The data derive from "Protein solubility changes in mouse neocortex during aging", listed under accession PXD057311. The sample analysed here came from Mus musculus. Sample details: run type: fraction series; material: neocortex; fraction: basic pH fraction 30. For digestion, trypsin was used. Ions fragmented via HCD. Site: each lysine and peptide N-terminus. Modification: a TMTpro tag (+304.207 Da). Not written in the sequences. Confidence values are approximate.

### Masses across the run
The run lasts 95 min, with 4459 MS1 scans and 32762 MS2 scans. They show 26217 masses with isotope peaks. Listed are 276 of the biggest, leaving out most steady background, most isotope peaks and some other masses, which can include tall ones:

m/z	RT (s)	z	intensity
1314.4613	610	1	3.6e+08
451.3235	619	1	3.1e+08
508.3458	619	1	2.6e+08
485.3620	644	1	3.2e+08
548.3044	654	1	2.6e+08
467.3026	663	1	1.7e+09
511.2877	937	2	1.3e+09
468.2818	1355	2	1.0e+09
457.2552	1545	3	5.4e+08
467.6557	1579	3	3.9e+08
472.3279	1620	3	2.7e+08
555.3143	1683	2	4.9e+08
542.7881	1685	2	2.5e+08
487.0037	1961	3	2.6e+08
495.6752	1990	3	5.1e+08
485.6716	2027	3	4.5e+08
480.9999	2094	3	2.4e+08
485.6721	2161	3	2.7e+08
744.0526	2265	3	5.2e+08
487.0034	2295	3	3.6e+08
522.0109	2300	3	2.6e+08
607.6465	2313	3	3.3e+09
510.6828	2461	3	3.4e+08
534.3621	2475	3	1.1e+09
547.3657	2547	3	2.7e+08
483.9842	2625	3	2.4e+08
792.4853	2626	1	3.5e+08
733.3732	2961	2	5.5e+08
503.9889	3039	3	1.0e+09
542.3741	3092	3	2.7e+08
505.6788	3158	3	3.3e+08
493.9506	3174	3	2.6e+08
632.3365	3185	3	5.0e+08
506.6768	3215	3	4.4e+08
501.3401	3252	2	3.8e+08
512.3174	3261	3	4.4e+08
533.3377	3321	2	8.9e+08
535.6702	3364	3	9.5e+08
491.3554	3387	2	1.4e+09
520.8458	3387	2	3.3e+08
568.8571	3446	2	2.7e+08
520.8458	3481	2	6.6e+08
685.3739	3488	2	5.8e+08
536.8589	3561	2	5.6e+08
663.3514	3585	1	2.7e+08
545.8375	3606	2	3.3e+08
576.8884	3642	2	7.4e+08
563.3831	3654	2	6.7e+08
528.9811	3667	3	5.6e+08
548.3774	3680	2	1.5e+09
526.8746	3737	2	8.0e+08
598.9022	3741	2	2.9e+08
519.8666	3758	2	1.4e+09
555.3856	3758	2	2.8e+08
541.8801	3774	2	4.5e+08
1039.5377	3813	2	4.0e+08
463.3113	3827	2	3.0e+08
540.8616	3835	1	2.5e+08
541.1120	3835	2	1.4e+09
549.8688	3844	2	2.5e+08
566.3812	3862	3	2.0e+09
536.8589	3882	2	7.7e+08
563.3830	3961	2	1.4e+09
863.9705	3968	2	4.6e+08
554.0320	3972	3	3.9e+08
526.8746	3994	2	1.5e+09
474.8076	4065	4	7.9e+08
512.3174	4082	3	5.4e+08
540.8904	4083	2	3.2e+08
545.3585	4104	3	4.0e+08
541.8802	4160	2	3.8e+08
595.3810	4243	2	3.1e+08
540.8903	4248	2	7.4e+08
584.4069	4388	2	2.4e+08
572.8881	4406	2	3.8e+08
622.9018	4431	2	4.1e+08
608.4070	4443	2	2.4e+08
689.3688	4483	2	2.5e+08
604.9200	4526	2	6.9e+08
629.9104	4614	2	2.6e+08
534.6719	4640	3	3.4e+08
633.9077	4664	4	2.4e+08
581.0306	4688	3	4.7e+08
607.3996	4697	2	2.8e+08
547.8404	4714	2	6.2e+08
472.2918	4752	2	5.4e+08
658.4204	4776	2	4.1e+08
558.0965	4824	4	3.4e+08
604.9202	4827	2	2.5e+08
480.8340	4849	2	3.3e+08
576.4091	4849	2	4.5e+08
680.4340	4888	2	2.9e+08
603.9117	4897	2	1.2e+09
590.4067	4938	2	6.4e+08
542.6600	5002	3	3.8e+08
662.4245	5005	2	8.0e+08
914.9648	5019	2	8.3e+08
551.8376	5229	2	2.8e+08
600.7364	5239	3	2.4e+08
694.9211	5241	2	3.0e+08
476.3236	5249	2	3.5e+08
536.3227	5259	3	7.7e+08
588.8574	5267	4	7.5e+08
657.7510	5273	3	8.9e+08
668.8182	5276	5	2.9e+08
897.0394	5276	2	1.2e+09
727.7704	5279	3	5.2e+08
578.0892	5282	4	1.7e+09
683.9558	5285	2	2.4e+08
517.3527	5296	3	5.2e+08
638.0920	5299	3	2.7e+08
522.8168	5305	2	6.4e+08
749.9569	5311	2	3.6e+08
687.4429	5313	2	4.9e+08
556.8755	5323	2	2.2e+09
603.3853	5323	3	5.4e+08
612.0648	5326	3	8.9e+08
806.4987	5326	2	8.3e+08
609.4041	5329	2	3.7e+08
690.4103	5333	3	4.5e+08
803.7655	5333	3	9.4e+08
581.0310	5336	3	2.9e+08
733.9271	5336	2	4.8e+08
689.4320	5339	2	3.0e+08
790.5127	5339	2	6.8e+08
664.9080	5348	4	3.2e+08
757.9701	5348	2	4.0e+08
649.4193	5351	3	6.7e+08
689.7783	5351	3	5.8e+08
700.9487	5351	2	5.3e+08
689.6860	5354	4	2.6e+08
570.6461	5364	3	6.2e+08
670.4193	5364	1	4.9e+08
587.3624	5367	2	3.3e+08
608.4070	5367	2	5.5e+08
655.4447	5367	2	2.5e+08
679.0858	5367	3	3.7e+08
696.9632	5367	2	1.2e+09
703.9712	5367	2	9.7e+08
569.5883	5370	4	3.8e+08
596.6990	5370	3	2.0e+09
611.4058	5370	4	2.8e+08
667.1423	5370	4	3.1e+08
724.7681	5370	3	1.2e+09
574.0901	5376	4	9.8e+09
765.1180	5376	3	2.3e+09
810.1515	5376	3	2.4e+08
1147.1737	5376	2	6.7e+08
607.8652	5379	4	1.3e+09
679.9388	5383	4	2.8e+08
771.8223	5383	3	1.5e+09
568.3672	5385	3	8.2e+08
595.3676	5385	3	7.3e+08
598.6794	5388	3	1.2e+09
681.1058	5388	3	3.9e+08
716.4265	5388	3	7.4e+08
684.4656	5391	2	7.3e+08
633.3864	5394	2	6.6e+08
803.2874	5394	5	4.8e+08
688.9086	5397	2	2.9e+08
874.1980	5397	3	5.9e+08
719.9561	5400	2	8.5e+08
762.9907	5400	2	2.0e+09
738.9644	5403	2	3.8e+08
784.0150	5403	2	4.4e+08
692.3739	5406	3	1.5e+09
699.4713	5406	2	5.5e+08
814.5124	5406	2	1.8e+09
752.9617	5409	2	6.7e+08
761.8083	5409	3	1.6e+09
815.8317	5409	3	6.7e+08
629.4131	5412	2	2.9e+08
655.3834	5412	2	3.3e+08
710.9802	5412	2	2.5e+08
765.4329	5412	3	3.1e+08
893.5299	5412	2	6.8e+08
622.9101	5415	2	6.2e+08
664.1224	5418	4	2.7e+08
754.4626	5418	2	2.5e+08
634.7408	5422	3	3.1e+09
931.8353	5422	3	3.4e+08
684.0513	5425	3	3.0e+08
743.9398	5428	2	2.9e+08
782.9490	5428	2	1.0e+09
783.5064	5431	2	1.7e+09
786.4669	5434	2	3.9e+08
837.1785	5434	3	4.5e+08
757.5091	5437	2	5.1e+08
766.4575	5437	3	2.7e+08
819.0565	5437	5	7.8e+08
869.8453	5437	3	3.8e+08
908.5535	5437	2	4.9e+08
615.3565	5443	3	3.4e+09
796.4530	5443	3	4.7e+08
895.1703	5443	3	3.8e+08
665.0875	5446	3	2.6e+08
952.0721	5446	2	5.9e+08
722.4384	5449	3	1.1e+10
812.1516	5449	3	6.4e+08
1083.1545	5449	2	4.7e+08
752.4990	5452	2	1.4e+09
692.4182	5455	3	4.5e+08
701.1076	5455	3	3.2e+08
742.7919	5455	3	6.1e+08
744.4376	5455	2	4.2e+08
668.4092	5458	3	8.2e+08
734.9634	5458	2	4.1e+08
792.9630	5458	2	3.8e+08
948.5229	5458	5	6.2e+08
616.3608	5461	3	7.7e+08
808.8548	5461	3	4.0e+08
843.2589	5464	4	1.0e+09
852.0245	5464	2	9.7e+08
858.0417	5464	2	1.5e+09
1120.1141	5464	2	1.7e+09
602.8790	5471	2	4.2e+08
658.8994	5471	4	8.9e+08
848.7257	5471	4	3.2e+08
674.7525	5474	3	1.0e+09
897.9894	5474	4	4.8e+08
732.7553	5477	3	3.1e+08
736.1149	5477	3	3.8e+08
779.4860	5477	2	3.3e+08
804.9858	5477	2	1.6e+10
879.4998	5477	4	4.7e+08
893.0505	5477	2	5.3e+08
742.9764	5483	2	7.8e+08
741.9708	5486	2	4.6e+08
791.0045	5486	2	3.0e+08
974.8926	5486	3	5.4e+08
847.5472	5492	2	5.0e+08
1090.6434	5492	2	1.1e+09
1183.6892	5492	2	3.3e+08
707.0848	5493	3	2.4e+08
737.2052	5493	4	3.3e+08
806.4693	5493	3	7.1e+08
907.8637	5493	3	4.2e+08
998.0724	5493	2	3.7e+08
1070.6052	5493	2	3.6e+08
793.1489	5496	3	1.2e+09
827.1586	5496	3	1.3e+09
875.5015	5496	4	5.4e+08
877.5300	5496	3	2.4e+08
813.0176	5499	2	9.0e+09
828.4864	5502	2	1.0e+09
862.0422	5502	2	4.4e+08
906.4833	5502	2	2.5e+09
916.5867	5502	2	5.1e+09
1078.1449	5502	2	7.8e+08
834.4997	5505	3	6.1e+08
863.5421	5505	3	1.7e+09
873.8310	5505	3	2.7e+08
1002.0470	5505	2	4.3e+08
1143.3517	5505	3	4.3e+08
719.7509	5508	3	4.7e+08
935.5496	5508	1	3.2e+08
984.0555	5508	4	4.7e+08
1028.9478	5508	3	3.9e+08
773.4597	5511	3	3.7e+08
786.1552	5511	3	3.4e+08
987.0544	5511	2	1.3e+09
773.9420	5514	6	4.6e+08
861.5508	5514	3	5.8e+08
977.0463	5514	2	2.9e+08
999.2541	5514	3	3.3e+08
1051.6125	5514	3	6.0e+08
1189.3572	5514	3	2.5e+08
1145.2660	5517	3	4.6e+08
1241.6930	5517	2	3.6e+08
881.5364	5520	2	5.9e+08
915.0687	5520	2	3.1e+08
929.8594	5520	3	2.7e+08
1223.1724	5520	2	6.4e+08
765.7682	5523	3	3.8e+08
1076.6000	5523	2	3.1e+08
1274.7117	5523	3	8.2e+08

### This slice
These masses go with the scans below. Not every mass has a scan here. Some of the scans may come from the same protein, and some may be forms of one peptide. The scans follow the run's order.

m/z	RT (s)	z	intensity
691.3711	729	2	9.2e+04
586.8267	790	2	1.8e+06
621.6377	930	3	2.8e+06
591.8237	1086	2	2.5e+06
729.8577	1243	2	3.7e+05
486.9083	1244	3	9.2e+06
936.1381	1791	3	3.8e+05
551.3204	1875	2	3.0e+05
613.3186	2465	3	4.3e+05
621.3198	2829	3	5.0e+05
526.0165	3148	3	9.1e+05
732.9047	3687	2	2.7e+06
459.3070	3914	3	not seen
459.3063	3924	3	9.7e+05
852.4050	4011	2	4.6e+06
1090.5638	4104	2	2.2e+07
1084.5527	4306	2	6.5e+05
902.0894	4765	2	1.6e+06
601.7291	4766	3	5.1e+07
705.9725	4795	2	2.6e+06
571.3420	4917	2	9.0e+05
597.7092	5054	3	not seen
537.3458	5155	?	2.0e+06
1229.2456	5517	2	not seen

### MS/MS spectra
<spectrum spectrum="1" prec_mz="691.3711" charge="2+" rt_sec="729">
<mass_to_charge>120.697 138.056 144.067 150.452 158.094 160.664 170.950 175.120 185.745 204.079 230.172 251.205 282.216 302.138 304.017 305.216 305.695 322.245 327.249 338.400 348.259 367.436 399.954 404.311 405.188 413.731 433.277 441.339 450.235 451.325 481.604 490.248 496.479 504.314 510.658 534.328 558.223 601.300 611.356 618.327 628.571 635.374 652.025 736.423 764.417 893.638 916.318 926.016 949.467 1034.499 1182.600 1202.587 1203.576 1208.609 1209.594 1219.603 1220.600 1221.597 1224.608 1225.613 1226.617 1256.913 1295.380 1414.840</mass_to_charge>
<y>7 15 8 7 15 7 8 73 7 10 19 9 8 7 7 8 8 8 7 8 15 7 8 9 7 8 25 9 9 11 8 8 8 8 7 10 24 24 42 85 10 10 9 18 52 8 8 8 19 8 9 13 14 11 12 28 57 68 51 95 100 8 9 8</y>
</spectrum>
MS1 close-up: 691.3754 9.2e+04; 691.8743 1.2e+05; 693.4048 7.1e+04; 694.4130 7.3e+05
Match: QTTEPASSTR (98%)
Labelled peaks:
y6	618.327
y1	175.120
b4	764.417
b1	433.277
y6-NH3	601.300
y9	949.467
a4	736.423
y1-NH3	158.094
b2	534.328
b3	635.374
y4	450.235
tag ion	305.216

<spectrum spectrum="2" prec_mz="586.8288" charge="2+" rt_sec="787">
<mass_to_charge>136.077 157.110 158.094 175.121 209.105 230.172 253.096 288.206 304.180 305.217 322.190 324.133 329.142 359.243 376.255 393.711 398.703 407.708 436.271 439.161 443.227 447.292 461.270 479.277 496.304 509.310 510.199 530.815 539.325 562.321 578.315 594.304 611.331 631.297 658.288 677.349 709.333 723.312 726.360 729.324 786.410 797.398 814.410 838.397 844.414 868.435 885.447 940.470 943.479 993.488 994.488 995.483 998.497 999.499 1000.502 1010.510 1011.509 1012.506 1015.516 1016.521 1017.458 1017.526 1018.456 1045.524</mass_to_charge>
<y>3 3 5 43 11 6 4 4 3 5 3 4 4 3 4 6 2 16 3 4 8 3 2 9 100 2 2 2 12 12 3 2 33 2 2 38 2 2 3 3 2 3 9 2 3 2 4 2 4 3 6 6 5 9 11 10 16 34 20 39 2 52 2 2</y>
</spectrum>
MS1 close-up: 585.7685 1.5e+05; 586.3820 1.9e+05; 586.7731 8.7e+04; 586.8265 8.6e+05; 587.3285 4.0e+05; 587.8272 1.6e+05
Match: AADDHALR (99%)
Labelled peaks:
y4	496.304
y1	175.121
b4	677.349
y5	611.331
b5++	407.708
b3	562.321
int. HA	209.105
y4-NH3	479.277
b5	814.410
b6++	443.227
tag ion	305.217
y1-NH3	158.094
b1	376.255
y2	288.206
int. DH	253.096
int. DHA	324.133
b6	885.447
int. ADDH	439.161
y6	726.360
y3	359.243
y7	797.398
precursor-NH3++	578.315
b2	447.292
int. HAL	322.190
y1-H2O	157.110
y5-NH3	594.304
b5-H2O++	398.703
a5	786.410
y6-NH3	709.333

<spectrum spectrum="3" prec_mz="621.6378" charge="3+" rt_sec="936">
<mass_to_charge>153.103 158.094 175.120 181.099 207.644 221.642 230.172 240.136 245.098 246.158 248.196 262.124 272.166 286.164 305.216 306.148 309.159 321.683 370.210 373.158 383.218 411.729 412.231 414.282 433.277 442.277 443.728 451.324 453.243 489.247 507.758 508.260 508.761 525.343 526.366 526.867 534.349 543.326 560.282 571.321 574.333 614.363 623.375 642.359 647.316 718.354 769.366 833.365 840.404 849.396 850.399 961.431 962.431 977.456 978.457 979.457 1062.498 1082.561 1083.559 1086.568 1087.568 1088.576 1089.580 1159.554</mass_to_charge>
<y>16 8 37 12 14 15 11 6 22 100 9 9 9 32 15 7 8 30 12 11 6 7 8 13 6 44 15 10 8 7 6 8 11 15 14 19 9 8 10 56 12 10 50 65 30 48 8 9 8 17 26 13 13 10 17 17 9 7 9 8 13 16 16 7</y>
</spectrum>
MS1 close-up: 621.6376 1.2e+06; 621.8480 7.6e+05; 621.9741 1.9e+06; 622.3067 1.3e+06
Match: HEAPM(ox)QMASAQDAR (99%)
Labelled peaks:
y2	246.158
b3	642.359
b2	571.321
y7	718.354
b1	442.277
y1	175.120
b2++	286.164
b3++	321.683
y6	647.316
int. PM(ox)	245.098
y8	849.396
b5++	443.728
tag ion	305.216
b1++	221.642
a1	414.282
b4++	370.210
y3++	181.099
int. PM(ox)Q	373.158
a3	614.363
y5	560.282
y9	977.456
a2	543.326
y1-NH3	158.094
y4	489.247
b6++	507.758

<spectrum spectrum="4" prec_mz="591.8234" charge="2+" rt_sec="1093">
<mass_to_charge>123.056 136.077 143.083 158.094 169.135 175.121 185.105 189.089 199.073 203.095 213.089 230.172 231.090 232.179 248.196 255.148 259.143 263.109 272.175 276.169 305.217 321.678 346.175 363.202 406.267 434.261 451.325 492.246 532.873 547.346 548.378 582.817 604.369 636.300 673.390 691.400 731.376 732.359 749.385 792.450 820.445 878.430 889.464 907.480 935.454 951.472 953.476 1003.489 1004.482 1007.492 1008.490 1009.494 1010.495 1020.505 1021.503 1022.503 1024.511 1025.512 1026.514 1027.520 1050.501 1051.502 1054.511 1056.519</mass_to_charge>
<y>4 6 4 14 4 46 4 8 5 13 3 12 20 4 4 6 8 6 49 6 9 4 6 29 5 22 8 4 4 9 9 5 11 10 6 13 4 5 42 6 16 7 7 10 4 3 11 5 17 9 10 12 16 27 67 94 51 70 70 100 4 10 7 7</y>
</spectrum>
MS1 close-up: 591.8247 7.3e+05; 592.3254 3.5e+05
Match: ELGSESTR (99%)
Labelled peaks:
y1	175.121
y7	749.385
y3	363.202
b1	434.261
b5	820.445
y1-NH3	158.094
b4	691.400
b3	604.369
b6	907.480
y6	636.300
b2	547.346
tag ion	305.217
y2-NH3	259.143
b6-H2O	889.464
y2	276.169
b4-H2O	673.390
a5	792.450
y3-NH3	346.175
precursor-H2O++	582.817
y7-NH3	732.359
a1	406.267
y4	492.246
y7-H2O	731.376

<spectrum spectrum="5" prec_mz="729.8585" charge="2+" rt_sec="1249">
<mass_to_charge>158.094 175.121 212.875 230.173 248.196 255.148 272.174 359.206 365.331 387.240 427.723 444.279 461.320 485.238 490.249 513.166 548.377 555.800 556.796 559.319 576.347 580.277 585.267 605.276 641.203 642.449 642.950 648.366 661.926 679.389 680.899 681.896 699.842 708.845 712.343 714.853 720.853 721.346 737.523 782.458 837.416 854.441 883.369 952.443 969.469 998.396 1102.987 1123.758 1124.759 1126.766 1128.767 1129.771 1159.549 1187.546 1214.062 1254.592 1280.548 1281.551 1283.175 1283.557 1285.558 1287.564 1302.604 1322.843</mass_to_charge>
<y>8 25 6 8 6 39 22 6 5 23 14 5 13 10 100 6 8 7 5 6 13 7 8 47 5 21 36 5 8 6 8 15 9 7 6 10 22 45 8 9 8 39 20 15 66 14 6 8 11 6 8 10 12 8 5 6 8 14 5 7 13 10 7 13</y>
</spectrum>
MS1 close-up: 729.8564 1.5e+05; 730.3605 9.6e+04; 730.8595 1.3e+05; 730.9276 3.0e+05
Match: RDYDDMSPR (99%)
Labelled peaks:
y4	490.249
b5	969.469
y5	605.276
precursor-NH3++	721.346
y2-NH3	255.148
b4	854.441
y1	175.121
y2	272.174
precursor-H2O++	720.853
y7	883.369
b5-NH3	952.443
y8	998.396
b4++	427.723
b1	461.320
b2	576.347
a7	1159.549
b5++	485.238
b4-NH3	837.416
y1-NH3	158.094
b7	1187.546
b7-H2O++	585.267
b2-NH3	559.319
y3	359.206

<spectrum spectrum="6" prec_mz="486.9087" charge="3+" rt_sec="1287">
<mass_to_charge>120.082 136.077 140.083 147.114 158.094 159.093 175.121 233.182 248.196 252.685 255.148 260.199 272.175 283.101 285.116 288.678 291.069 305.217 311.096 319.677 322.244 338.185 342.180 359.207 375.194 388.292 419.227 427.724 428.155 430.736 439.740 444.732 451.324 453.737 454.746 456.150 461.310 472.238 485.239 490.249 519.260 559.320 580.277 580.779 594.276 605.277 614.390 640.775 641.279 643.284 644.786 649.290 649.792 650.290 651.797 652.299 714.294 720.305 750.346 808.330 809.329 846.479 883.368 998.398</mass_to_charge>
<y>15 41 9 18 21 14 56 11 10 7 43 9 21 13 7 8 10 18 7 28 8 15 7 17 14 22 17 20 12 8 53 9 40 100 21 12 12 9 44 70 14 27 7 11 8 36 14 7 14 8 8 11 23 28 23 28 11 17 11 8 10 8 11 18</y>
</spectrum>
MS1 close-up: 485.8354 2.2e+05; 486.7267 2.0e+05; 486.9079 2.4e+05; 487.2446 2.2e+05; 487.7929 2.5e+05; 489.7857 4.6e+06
Same neutral mass as scan 5, at another charge. Recurring here: scan 5's b5++, y1, y2, y3, y4, y5, y7 and y8.
Match: RDYDDMSPR (99%)
Labelled peaks:
y4	490.249
y1	175.121
b5++	485.239
y2-NH3	255.148
immonium Y	136.077
y5	605.277
b2-NH3	559.320
y1-NH3	158.094
y2	272.175
b4++	427.724
tag ion	305.217
y8	998.398
y6	720.305
y3	359.207
y7	883.368
y4-H2O	472.238
b2++	288.678
b7++	594.276
y3-NH3	342.180

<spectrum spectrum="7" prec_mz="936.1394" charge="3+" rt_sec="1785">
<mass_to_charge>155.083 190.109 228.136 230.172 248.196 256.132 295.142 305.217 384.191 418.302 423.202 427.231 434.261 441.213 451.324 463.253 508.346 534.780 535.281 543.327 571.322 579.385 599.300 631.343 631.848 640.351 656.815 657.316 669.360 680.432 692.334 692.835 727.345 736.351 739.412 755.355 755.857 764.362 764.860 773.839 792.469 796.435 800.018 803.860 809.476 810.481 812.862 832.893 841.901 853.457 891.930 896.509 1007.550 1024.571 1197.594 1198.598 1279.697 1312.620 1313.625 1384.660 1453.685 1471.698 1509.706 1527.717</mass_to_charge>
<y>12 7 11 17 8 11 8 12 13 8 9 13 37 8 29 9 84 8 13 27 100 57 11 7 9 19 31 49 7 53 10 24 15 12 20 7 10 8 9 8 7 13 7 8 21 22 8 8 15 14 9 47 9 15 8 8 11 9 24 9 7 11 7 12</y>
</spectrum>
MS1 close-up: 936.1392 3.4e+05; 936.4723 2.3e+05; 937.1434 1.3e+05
Match: EHPAGGASGEDASGPGTQSETAGK (99%)
Labelled peaks:
b2	571.322
y2	508.346
y3	579.385
y4	680.432
b11++ isotope	657.316
y6	896.509
b1	434.261
b11++	656.815
y1	451.324
a2	543.327
y5 isotope	810.481
y5	809.476
b4	739.412
y10++	640.351
y7	1024.571
b6	853.457
b6++	427.231
int. PGTQ	384.191
b5	796.435
b14	1527.717
int. GP	155.083
tag ion	305.217
int. PGT	256.132
y10	1279.697
b10++	599.300
b12++	692.334
b14-H2O++ isotope	755.857
b11	1312.620
y10-H2O++ isotope	631.848
b14++ isotope	764.860
b17++	891.930
y7-NH3	1007.550
b10 isotope	1198.598
b9++	534.780
b10	1197.594
b14++	764.362
int. PAGGAS	441.213
b14-H2O++	755.355
y10-H2O++	631.343
b14-H2O	1509.706

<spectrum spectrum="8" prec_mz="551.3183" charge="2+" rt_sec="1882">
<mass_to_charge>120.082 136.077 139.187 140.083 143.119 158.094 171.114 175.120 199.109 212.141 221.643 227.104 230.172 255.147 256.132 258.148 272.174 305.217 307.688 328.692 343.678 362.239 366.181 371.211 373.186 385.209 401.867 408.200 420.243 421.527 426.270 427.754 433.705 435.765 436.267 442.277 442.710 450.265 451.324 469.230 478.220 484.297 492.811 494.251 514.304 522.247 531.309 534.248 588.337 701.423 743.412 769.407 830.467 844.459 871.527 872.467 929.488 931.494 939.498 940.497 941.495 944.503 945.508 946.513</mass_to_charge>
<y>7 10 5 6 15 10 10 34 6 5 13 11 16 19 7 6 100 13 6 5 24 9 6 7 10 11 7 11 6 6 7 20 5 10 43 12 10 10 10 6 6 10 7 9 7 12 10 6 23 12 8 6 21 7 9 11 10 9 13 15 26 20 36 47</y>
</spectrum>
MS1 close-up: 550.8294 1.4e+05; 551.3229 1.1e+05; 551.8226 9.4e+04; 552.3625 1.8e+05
Match: GPEIEPR (75%)
Labelled peaks:
y2	272.174
y1	175.120
b3	588.337
b5	830.467
y2-NH3	255.147
tag ion	305.217
b4	701.423
y1-NH3	158.094
b1	362.239
y4	514.304
int. PEIE	469.230

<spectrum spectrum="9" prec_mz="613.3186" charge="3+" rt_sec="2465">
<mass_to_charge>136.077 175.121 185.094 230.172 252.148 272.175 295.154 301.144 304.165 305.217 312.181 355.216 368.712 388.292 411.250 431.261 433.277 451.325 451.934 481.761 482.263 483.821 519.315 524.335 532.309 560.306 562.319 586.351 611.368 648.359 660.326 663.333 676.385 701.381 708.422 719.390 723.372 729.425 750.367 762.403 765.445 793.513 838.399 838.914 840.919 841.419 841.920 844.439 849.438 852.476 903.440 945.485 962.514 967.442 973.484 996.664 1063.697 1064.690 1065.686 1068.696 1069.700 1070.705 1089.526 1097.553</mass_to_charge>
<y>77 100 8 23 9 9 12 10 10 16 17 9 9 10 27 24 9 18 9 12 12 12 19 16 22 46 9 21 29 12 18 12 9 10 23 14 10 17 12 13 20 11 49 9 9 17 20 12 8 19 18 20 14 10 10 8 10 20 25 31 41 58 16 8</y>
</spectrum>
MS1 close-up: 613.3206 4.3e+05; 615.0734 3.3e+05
Match: VDENNPEYLRER (90%)
Labelled peaks:
y1	175.121
immonium Y	136.077
y7-NH3	945.485
b2	519.315
y10++	660.326
tag ion	305.217
y5-NH3	719.390
y7	962.514
b4	762.403
y7++ isotope	482.263
y7++	481.761
b3	648.359
y2	304.165
y5++	368.712

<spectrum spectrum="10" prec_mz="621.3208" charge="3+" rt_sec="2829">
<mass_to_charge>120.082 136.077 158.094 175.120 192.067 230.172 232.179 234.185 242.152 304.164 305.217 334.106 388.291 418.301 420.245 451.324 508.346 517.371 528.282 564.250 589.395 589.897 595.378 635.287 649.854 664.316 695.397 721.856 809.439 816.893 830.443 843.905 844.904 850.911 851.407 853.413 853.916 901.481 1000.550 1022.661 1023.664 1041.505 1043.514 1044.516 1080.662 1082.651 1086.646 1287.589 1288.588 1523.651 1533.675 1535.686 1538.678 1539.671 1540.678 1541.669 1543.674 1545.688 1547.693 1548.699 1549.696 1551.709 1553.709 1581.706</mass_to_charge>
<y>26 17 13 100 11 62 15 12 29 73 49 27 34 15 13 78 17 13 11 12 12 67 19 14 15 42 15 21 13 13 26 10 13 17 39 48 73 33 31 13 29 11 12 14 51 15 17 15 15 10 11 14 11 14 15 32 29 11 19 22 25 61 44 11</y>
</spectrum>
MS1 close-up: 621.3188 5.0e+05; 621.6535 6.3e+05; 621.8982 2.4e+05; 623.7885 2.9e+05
Match: DEDMKAMEER (99%)
Labelled peaks:
y1	175.120
y2	304.164
tag ion	305.217
b3	664.316
y9++	721.856
b6++	649.854
y5	635.287
y1-NH3	158.094
b1	420.245
y4	564.250

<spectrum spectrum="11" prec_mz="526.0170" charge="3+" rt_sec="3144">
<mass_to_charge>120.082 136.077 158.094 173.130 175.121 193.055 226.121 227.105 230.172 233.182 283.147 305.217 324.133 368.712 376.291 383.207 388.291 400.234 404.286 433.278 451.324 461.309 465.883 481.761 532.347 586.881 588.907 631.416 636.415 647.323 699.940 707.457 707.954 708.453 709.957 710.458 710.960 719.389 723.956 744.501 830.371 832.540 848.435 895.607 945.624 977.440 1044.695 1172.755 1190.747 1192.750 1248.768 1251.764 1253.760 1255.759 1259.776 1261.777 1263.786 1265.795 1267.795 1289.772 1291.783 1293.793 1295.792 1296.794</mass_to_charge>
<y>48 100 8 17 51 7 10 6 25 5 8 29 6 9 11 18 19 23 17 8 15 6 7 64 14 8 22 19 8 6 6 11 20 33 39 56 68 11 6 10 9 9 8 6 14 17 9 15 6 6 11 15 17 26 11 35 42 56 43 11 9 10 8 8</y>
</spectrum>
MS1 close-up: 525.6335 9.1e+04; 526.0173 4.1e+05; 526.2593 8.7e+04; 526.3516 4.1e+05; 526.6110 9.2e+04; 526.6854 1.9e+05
Match: VQVLKPQR (99%)
Labelled peaks:
y1	175.121
tag ion	305.217
y3	400.234
b5++	588.907
b3	631.416
y3-NH3	383.207
b1	404.286
y7	1172.755
b2	532.347
y5	945.624
a1	376.291
b4	744.501
y6	1044.695
y4	832.540
y7++	586.881
y1-NH3	158.094

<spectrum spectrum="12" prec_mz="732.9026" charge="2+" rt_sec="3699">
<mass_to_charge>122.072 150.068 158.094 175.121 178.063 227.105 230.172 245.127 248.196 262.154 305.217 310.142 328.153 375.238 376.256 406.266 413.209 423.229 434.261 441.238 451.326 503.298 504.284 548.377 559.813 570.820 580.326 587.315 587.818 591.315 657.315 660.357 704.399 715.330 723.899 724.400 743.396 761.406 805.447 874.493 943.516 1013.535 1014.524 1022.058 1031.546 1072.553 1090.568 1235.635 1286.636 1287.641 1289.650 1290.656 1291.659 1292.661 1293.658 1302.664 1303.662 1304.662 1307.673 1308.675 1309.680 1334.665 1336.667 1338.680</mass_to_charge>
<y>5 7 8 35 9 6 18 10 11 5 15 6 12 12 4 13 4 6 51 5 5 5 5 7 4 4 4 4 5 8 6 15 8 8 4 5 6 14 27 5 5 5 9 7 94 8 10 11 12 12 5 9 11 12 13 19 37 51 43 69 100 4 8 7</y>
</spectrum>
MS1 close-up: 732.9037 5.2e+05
Match: EPETLSEISR (99%)
Labelled peaks:
y9	1031.546
b1	434.261
y1	175.121
y7	805.447
tag ion	305.217
b3	660.357
b4	761.406
a1	406.266
int. PET	328.153
y3	375.238
b7	1090.568
y2-NH3	245.127
y9-NH3	1014.524
y1-NH3	158.094
y5	591.315
y6	704.399
b7-H2O	1072.553
b4-H2O	743.396
int. PET-H2O	310.142
int. PETLSE	657.315
y9-H2O	1013.535
precursor-H2O++ isotope	724.400
b6-H2O	943.516
y4	504.284
y2	262.154
b5	874.493
int. PETL	441.238
precursor-H2O++	723.899

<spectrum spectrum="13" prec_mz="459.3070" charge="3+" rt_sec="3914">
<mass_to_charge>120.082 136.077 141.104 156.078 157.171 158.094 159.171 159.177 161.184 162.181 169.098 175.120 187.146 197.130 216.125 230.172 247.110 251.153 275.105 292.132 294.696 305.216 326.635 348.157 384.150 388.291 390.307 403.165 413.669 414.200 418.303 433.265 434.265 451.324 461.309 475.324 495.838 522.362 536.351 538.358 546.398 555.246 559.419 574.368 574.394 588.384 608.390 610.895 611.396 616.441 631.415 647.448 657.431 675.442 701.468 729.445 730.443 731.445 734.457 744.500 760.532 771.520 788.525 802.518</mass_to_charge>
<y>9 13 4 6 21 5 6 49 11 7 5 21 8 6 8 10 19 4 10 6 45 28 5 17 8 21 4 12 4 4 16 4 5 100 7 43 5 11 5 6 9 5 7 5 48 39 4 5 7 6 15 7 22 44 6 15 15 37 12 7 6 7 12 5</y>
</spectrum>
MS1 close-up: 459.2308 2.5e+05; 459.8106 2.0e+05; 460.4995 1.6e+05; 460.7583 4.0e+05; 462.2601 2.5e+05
Match: LGVTLHK (99%)
Labelled peaks:
y1	451.324
b3	574.394
y2++	294.696
b4	675.442
b2	475.324
y2	588.384
tag ion	305.216
b4-H2O	657.431
b1	418.303
b5	788.525
a3	546.398
a4	647.448
y3	701.468
a5	760.532
y4	802.518
int. LH	251.153
a1	390.307

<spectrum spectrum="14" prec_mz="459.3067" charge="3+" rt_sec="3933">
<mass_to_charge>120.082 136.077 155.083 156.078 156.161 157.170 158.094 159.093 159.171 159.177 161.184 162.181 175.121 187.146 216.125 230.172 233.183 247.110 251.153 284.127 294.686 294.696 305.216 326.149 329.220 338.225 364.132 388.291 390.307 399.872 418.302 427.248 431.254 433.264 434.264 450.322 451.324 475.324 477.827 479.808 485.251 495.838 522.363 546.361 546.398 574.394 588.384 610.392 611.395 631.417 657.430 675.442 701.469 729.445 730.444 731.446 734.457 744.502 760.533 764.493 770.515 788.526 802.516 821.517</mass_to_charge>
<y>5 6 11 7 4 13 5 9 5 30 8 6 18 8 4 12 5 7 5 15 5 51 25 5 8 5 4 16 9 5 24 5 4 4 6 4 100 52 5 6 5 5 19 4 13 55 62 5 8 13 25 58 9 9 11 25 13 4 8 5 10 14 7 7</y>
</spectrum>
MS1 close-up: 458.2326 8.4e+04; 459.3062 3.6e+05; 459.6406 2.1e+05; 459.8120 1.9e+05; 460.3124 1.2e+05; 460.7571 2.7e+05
Same precursor as scan 13 and at about the same time. Shared peaks include scan 13's b3, b4, b5, y1, y2, y2++, y3 and y4.
Match: LGVTLHK (99%)
Labelled peaks:
y1	451.324
y2	588.384
b4	675.442
b3	574.394
b2	475.324
y2++	294.696
tag ion	305.216
b4-H2O	657.430
b1	418.302
b5	788.526
a3	546.398
b5-H2O	770.515
y3	701.469
a1	390.307
a5	760.533
y4	802.516
y6++	479.808
int. LH	251.153

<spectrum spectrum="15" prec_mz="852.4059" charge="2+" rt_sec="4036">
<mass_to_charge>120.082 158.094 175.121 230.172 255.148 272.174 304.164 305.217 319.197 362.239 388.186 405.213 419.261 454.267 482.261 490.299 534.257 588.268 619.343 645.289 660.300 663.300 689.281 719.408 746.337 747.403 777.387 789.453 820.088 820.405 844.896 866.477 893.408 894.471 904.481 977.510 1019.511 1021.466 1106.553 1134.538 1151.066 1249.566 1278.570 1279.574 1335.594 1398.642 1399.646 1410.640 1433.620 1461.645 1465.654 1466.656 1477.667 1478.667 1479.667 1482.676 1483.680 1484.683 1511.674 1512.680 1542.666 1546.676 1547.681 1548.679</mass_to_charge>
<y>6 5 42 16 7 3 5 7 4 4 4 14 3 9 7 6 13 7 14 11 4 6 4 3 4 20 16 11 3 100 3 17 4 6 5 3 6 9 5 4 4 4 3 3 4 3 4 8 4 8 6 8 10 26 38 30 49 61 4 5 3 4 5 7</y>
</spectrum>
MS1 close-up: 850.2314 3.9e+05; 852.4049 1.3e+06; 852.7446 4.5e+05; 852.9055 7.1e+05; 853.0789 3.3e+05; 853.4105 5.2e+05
Match: GGAEQFM(ox)EETER (99%)
Labelled peaks:
precursor-CH4SO++	820.405
y1	175.121
b5	747.403
a6	866.477
y3	405.213
b4	619.343
y4	534.257
y5-H2O	645.289
y8-CH4SO	1021.466
tag ion	305.217
immonium F	120.082
b6	894.471
y5	663.300
b3	490.299
y1-NH3	158.094
y2	304.164
b11-H2O isotope	1512.680
b8-CH4SO	1106.553
b1	362.239
y3-NH3	388.186
b11-H2O	1511.674
y6-CH4SO	746.337
y7-CH4SO	893.408
a5	719.408
b2	419.261
y11-CH4SO isotope	1279.574
y11-CH4SO	1278.570
b7-CH4SO	977.510

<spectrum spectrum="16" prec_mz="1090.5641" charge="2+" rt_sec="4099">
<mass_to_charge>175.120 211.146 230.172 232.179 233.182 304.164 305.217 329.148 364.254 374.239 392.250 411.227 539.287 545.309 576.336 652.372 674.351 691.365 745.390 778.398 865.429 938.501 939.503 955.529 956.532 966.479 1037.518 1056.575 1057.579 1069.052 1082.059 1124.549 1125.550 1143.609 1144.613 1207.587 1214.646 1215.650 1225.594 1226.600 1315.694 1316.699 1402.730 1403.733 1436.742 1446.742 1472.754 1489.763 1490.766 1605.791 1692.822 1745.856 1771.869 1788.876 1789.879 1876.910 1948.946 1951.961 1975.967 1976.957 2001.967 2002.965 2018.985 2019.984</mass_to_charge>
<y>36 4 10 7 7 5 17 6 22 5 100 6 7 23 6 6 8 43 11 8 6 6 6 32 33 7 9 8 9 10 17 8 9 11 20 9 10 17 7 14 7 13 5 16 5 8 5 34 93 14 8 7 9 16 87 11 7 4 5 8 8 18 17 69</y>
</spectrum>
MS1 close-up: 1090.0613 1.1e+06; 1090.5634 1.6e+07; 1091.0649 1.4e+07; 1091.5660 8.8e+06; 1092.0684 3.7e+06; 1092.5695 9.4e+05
Match: SPSDSSTASTPIAEQIER (99%)
Labelled peaks:
b1	392.250
b4	691.365
y1	175.120
y14	1489.763
y8 isotope	956.532
y8	955.529
y4	545.309
a1	364.254
tag ion	305.217
precursor-NH3++	1082.059
y17	1788.876
y6	745.390
y10	1143.609
y11	1214.646
y9 isotope	1057.579
b10-H2O	1207.587
b8	1037.518
b9 isotope	1125.550
b9	1124.549
y9	1056.575
b5	778.398
y5	674.351
int. PIAEQ	539.287
b10	1225.594
y12	1315.694
b7	966.479
b15-H2O	1745.856
b3	576.336
int. AEQ	329.148
y8-NH3 isotope	939.503
b6	865.429
y8-NH3	938.501
int. PIAEQI	652.372
int. PIAE	411.227
y2	304.164
y13	1402.730
int. PI	211.146

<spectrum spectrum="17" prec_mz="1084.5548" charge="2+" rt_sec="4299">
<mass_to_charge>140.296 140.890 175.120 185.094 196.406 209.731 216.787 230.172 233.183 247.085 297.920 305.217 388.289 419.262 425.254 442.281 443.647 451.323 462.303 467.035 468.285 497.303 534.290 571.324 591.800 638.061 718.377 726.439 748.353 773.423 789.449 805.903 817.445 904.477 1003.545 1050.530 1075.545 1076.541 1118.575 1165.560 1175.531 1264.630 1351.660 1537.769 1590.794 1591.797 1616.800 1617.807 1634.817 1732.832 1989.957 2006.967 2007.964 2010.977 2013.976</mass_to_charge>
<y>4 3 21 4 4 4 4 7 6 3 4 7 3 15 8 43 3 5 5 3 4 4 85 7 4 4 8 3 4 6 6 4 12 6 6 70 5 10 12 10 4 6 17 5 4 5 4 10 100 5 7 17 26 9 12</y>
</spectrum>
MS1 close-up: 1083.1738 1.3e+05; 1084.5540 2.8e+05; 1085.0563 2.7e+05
Match: NDPSVSVDYNTTEPAVR (99%)
Labelled peaks:
y15	1634.817
b2	534.290
y9	1050.530
y4	442.281
y1	175.120
y12	1351.660
b1	419.262
b8	1118.575
b5	817.445
y10	1165.560
y4-NH3	425.254
b4	718.377
tag ion	305.217
y5	571.324
a5	789.449
b6	904.477
y11	1264.630
y7	773.423
b7	1003.545
y16-NH3	1732.832
y14	1537.769
precursor-H2O++	1075.545
y15-H2O	1616.800
int. PS	185.094

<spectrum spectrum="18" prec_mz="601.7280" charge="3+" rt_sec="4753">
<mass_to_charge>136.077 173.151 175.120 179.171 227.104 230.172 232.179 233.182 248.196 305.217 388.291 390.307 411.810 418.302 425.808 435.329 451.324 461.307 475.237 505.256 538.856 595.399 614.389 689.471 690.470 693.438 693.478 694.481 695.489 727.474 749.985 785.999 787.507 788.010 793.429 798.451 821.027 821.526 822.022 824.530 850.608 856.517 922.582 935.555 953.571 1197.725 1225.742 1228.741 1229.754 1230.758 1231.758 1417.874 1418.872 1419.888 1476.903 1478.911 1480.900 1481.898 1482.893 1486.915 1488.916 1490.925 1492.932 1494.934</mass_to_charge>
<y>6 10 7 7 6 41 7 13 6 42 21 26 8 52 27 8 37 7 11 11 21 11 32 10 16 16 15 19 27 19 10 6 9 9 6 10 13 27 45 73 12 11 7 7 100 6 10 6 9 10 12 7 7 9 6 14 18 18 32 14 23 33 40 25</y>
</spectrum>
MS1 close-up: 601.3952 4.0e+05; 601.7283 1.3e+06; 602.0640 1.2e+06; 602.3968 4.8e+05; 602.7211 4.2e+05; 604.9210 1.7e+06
Match: IKPELYK (99%)
Labelled peaks:
y5	953.571
b1	418.302
tag ion	305.217
y1	451.324
y2	614.389
b2++	425.808
a1	390.307
b4++	538.856
y3	727.474
y6++	693.438
b2	850.608
b5++	595.399
y4	856.517
y5-H2O	935.555
immonium Y	136.077

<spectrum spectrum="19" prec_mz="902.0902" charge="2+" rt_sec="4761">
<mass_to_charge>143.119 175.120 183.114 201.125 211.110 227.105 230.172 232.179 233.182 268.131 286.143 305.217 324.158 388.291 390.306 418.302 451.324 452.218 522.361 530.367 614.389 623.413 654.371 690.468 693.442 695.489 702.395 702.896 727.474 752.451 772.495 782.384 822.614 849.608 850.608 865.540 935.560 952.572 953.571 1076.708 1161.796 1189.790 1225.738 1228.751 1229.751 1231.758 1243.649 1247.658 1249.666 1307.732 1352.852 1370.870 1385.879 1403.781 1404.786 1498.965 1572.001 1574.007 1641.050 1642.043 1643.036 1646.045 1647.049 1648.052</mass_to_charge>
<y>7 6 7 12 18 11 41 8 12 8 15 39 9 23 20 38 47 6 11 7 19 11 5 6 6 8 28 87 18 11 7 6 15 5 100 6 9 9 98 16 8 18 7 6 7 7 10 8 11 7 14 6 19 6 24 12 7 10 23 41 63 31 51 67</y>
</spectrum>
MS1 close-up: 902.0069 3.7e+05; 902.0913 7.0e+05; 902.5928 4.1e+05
Same neutral mass as scan 18, in a different charge state and at about the same time. The peaks in common include scan 18's b1, b2, y1, y2, y3, y5 and y6++.
Match: IKPELYK (95%)
Labelled peaks:
b2	850.608
y5	953.571
y1	451.324
tag ion	305.217
b1	418.302
a1	390.306
y2	614.389
y6	1385.879
b5	1189.790
y3	727.474
b4	1076.708
a2	822.614
b6	1352.852
y5-H2O	935.560
a5	1161.796
int. KPEL	772.495
y6++	693.442

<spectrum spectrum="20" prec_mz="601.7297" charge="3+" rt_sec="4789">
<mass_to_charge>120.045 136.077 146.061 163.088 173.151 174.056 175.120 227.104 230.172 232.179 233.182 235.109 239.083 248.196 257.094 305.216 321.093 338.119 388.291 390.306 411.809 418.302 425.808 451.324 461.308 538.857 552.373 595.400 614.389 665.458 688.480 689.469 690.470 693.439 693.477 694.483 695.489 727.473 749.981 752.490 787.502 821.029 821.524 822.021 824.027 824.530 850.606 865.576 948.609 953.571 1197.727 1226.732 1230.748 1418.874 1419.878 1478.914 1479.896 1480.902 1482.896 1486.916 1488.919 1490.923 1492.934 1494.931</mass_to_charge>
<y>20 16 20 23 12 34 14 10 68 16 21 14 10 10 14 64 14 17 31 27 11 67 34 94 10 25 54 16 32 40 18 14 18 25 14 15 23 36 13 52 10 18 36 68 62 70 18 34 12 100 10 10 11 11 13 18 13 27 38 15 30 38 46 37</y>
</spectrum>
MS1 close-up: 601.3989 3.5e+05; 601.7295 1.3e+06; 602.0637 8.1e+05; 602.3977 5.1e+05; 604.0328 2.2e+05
The same neutral mass as scan 19, at another charge and at about the same time. Shared peaks include scan 19's b1, b2, y1, y2, y3, y5 and y6++.
Match: IKPELYK (98%)
Labelled peaks:
y5	953.571
y1	451.324
b1	418.302
tag ion	305.216
y3	727.473
b2++	425.808
y2	614.389
a1	390.306
b4++	538.857
y6++	693.439
b2	850.606
b5++	595.400
immonium Y	136.077

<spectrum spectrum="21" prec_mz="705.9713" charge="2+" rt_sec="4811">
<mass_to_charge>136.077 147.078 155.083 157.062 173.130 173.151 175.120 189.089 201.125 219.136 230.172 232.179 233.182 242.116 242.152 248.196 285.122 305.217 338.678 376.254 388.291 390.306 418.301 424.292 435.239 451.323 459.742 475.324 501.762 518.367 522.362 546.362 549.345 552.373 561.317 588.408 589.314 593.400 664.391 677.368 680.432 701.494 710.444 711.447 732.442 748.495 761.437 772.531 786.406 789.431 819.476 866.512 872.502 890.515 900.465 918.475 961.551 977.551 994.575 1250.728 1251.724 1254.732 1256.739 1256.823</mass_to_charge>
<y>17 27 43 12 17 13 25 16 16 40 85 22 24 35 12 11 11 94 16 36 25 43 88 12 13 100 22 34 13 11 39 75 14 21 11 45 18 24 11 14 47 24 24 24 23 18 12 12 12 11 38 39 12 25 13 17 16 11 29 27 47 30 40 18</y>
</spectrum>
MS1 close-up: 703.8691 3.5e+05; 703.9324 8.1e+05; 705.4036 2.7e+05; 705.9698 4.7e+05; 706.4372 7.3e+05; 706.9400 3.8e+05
Match: AVLIASTK (99%)
Labelled peaks:
y1	451.323
tag ion	305.217
b3	588.408
b1	376.254
b2	475.324
y4	710.444
b4	701.494
y2	552.373
b5	772.531

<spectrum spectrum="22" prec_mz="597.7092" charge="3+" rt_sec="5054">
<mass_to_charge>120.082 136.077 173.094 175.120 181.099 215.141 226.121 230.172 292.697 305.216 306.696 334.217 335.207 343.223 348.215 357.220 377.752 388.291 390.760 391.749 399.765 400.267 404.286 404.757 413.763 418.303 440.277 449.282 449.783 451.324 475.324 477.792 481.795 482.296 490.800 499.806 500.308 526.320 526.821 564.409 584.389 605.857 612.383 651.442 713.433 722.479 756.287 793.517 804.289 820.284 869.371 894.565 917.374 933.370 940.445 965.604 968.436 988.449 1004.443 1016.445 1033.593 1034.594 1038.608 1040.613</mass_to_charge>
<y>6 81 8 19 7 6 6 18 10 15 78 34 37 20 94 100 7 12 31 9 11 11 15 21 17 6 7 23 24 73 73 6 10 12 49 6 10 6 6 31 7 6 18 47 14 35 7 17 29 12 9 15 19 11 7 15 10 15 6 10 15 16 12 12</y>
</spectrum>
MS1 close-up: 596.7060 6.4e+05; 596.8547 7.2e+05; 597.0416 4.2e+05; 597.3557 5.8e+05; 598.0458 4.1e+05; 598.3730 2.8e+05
Match: VAHTIATAASLK (99%)
Labelled peaks:
b4++	357.220
b4-H2O++	348.215
b3++	306.696
y1	451.324
b2	475.324
b7-H2O++	490.800
y3	651.442
y4	722.479
y2	564.409
b6++ isotope	449.783
b6++	449.282
b5-H2O++	404.757
b3	612.383
y5	793.517
b5++	413.763
tag ion	305.216
y6	894.565
y7	965.604
b1	404.286
b4	713.433
int. AT	173.094
a3	584.389
b6-H2O++	440.277
b7++	499.806
b8-H2O++ isotope	526.821
int. TI	215.141
b8-H2O++	526.320

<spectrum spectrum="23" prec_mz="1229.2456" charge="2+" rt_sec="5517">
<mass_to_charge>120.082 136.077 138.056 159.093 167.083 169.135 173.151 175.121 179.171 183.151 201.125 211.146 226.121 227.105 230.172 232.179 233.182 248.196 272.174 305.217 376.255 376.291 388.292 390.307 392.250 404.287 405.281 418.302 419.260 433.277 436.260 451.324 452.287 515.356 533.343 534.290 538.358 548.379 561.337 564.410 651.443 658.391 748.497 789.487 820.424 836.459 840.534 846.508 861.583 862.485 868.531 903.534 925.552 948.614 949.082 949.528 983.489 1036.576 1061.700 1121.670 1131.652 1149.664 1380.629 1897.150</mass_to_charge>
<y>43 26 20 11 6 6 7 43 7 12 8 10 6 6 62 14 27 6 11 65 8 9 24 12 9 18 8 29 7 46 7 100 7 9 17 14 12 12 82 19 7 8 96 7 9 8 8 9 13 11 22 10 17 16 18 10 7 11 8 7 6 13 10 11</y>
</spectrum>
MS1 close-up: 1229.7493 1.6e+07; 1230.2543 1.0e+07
Match: QQPPLGPSSSLLSLPSLK (99%)
Labelled peaks:
y1	451.324
y4	748.497
b2	561.337
tag ion	305.217
b1	433.277
b5	868.531
y2	564.410
y16++	949.082
a2	533.343
b6	925.552
y6	948.614
y5	861.583
int. PL-CO	183.151
y16	1897.150
int. PL	211.146
a1	405.281
int. SL	201.125
a5	840.534
b3	658.391
y7	1061.700
y3	651.443
int. QPPL	436.260
int. QP	226.121

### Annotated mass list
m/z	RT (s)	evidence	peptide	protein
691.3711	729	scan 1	QTTEPASSTR	Syt6
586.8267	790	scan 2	AADDHALR	Pde1b
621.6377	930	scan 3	HEAPM(ox)QMASAQDAR	Rab3c
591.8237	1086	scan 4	ELGSESTR	Mical3
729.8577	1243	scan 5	RDYDDMSPR	Hnrnpk
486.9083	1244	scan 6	RDYDDMSPR	Hnrnpk
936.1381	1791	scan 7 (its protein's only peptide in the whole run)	EHPAGGASGEDASGPGTQSETAGK	Numa1 (rests on one peptide)
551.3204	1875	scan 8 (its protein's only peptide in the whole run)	GPEIEPR (uncertain)	Smox, if the peptide is right (rests on one peptide)
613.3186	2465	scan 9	VDENNPEYLRER	Add1
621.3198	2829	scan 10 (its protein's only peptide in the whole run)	DEDMKAMEER	Hook1 (rests on one peptide)
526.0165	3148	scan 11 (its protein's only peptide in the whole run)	VQVLKPQR	Helb (rests on one peptide)
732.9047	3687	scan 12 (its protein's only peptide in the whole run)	EPETLSEISR	Fhip2a (rests on one peptide)
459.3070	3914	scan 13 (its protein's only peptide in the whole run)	LGVTLHK	Tmem87a (rests on one peptide)
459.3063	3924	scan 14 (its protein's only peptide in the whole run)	LGVTLHK	Tmem87a (rests on one peptide)
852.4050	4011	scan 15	GGAEQFM(ox)EETER	Cct7
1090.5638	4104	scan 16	SPSDSSTASTPIAEQIER	Dbn1
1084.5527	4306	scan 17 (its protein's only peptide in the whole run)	NDPSVSVDYNTTEPAVR	Tns2 (rests on one peptide)
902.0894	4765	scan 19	IKPELYK	Syt6 (or a close relative)
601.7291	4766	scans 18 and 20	IKPELYK	Syt6 (or a close relative)
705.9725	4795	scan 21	AVLIASTK	Mical3
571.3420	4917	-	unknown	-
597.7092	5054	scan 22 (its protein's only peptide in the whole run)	VAHTIATAASLK	Cacna1h (rests on one peptide)
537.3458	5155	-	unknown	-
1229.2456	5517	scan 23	QQPPLGPSSSLLSLPSLK	Tbc1d10b

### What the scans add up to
- Scans 1, 18, 19 and 20: 2 peptides of Synaptotagmin-6 (Syt6, Q9R0N8). These scans cover residues 162-171 and 208-214 of its 511 residues. 1 of the peptides could also come from a close relative.
- Scans 4 and 21: 2 peptides of [F-actin]-monooxygenase MICAL3 (Mical3, Q8CJ19). These scans cover residues 641-648 and 1635-1642 of its 1993 residues.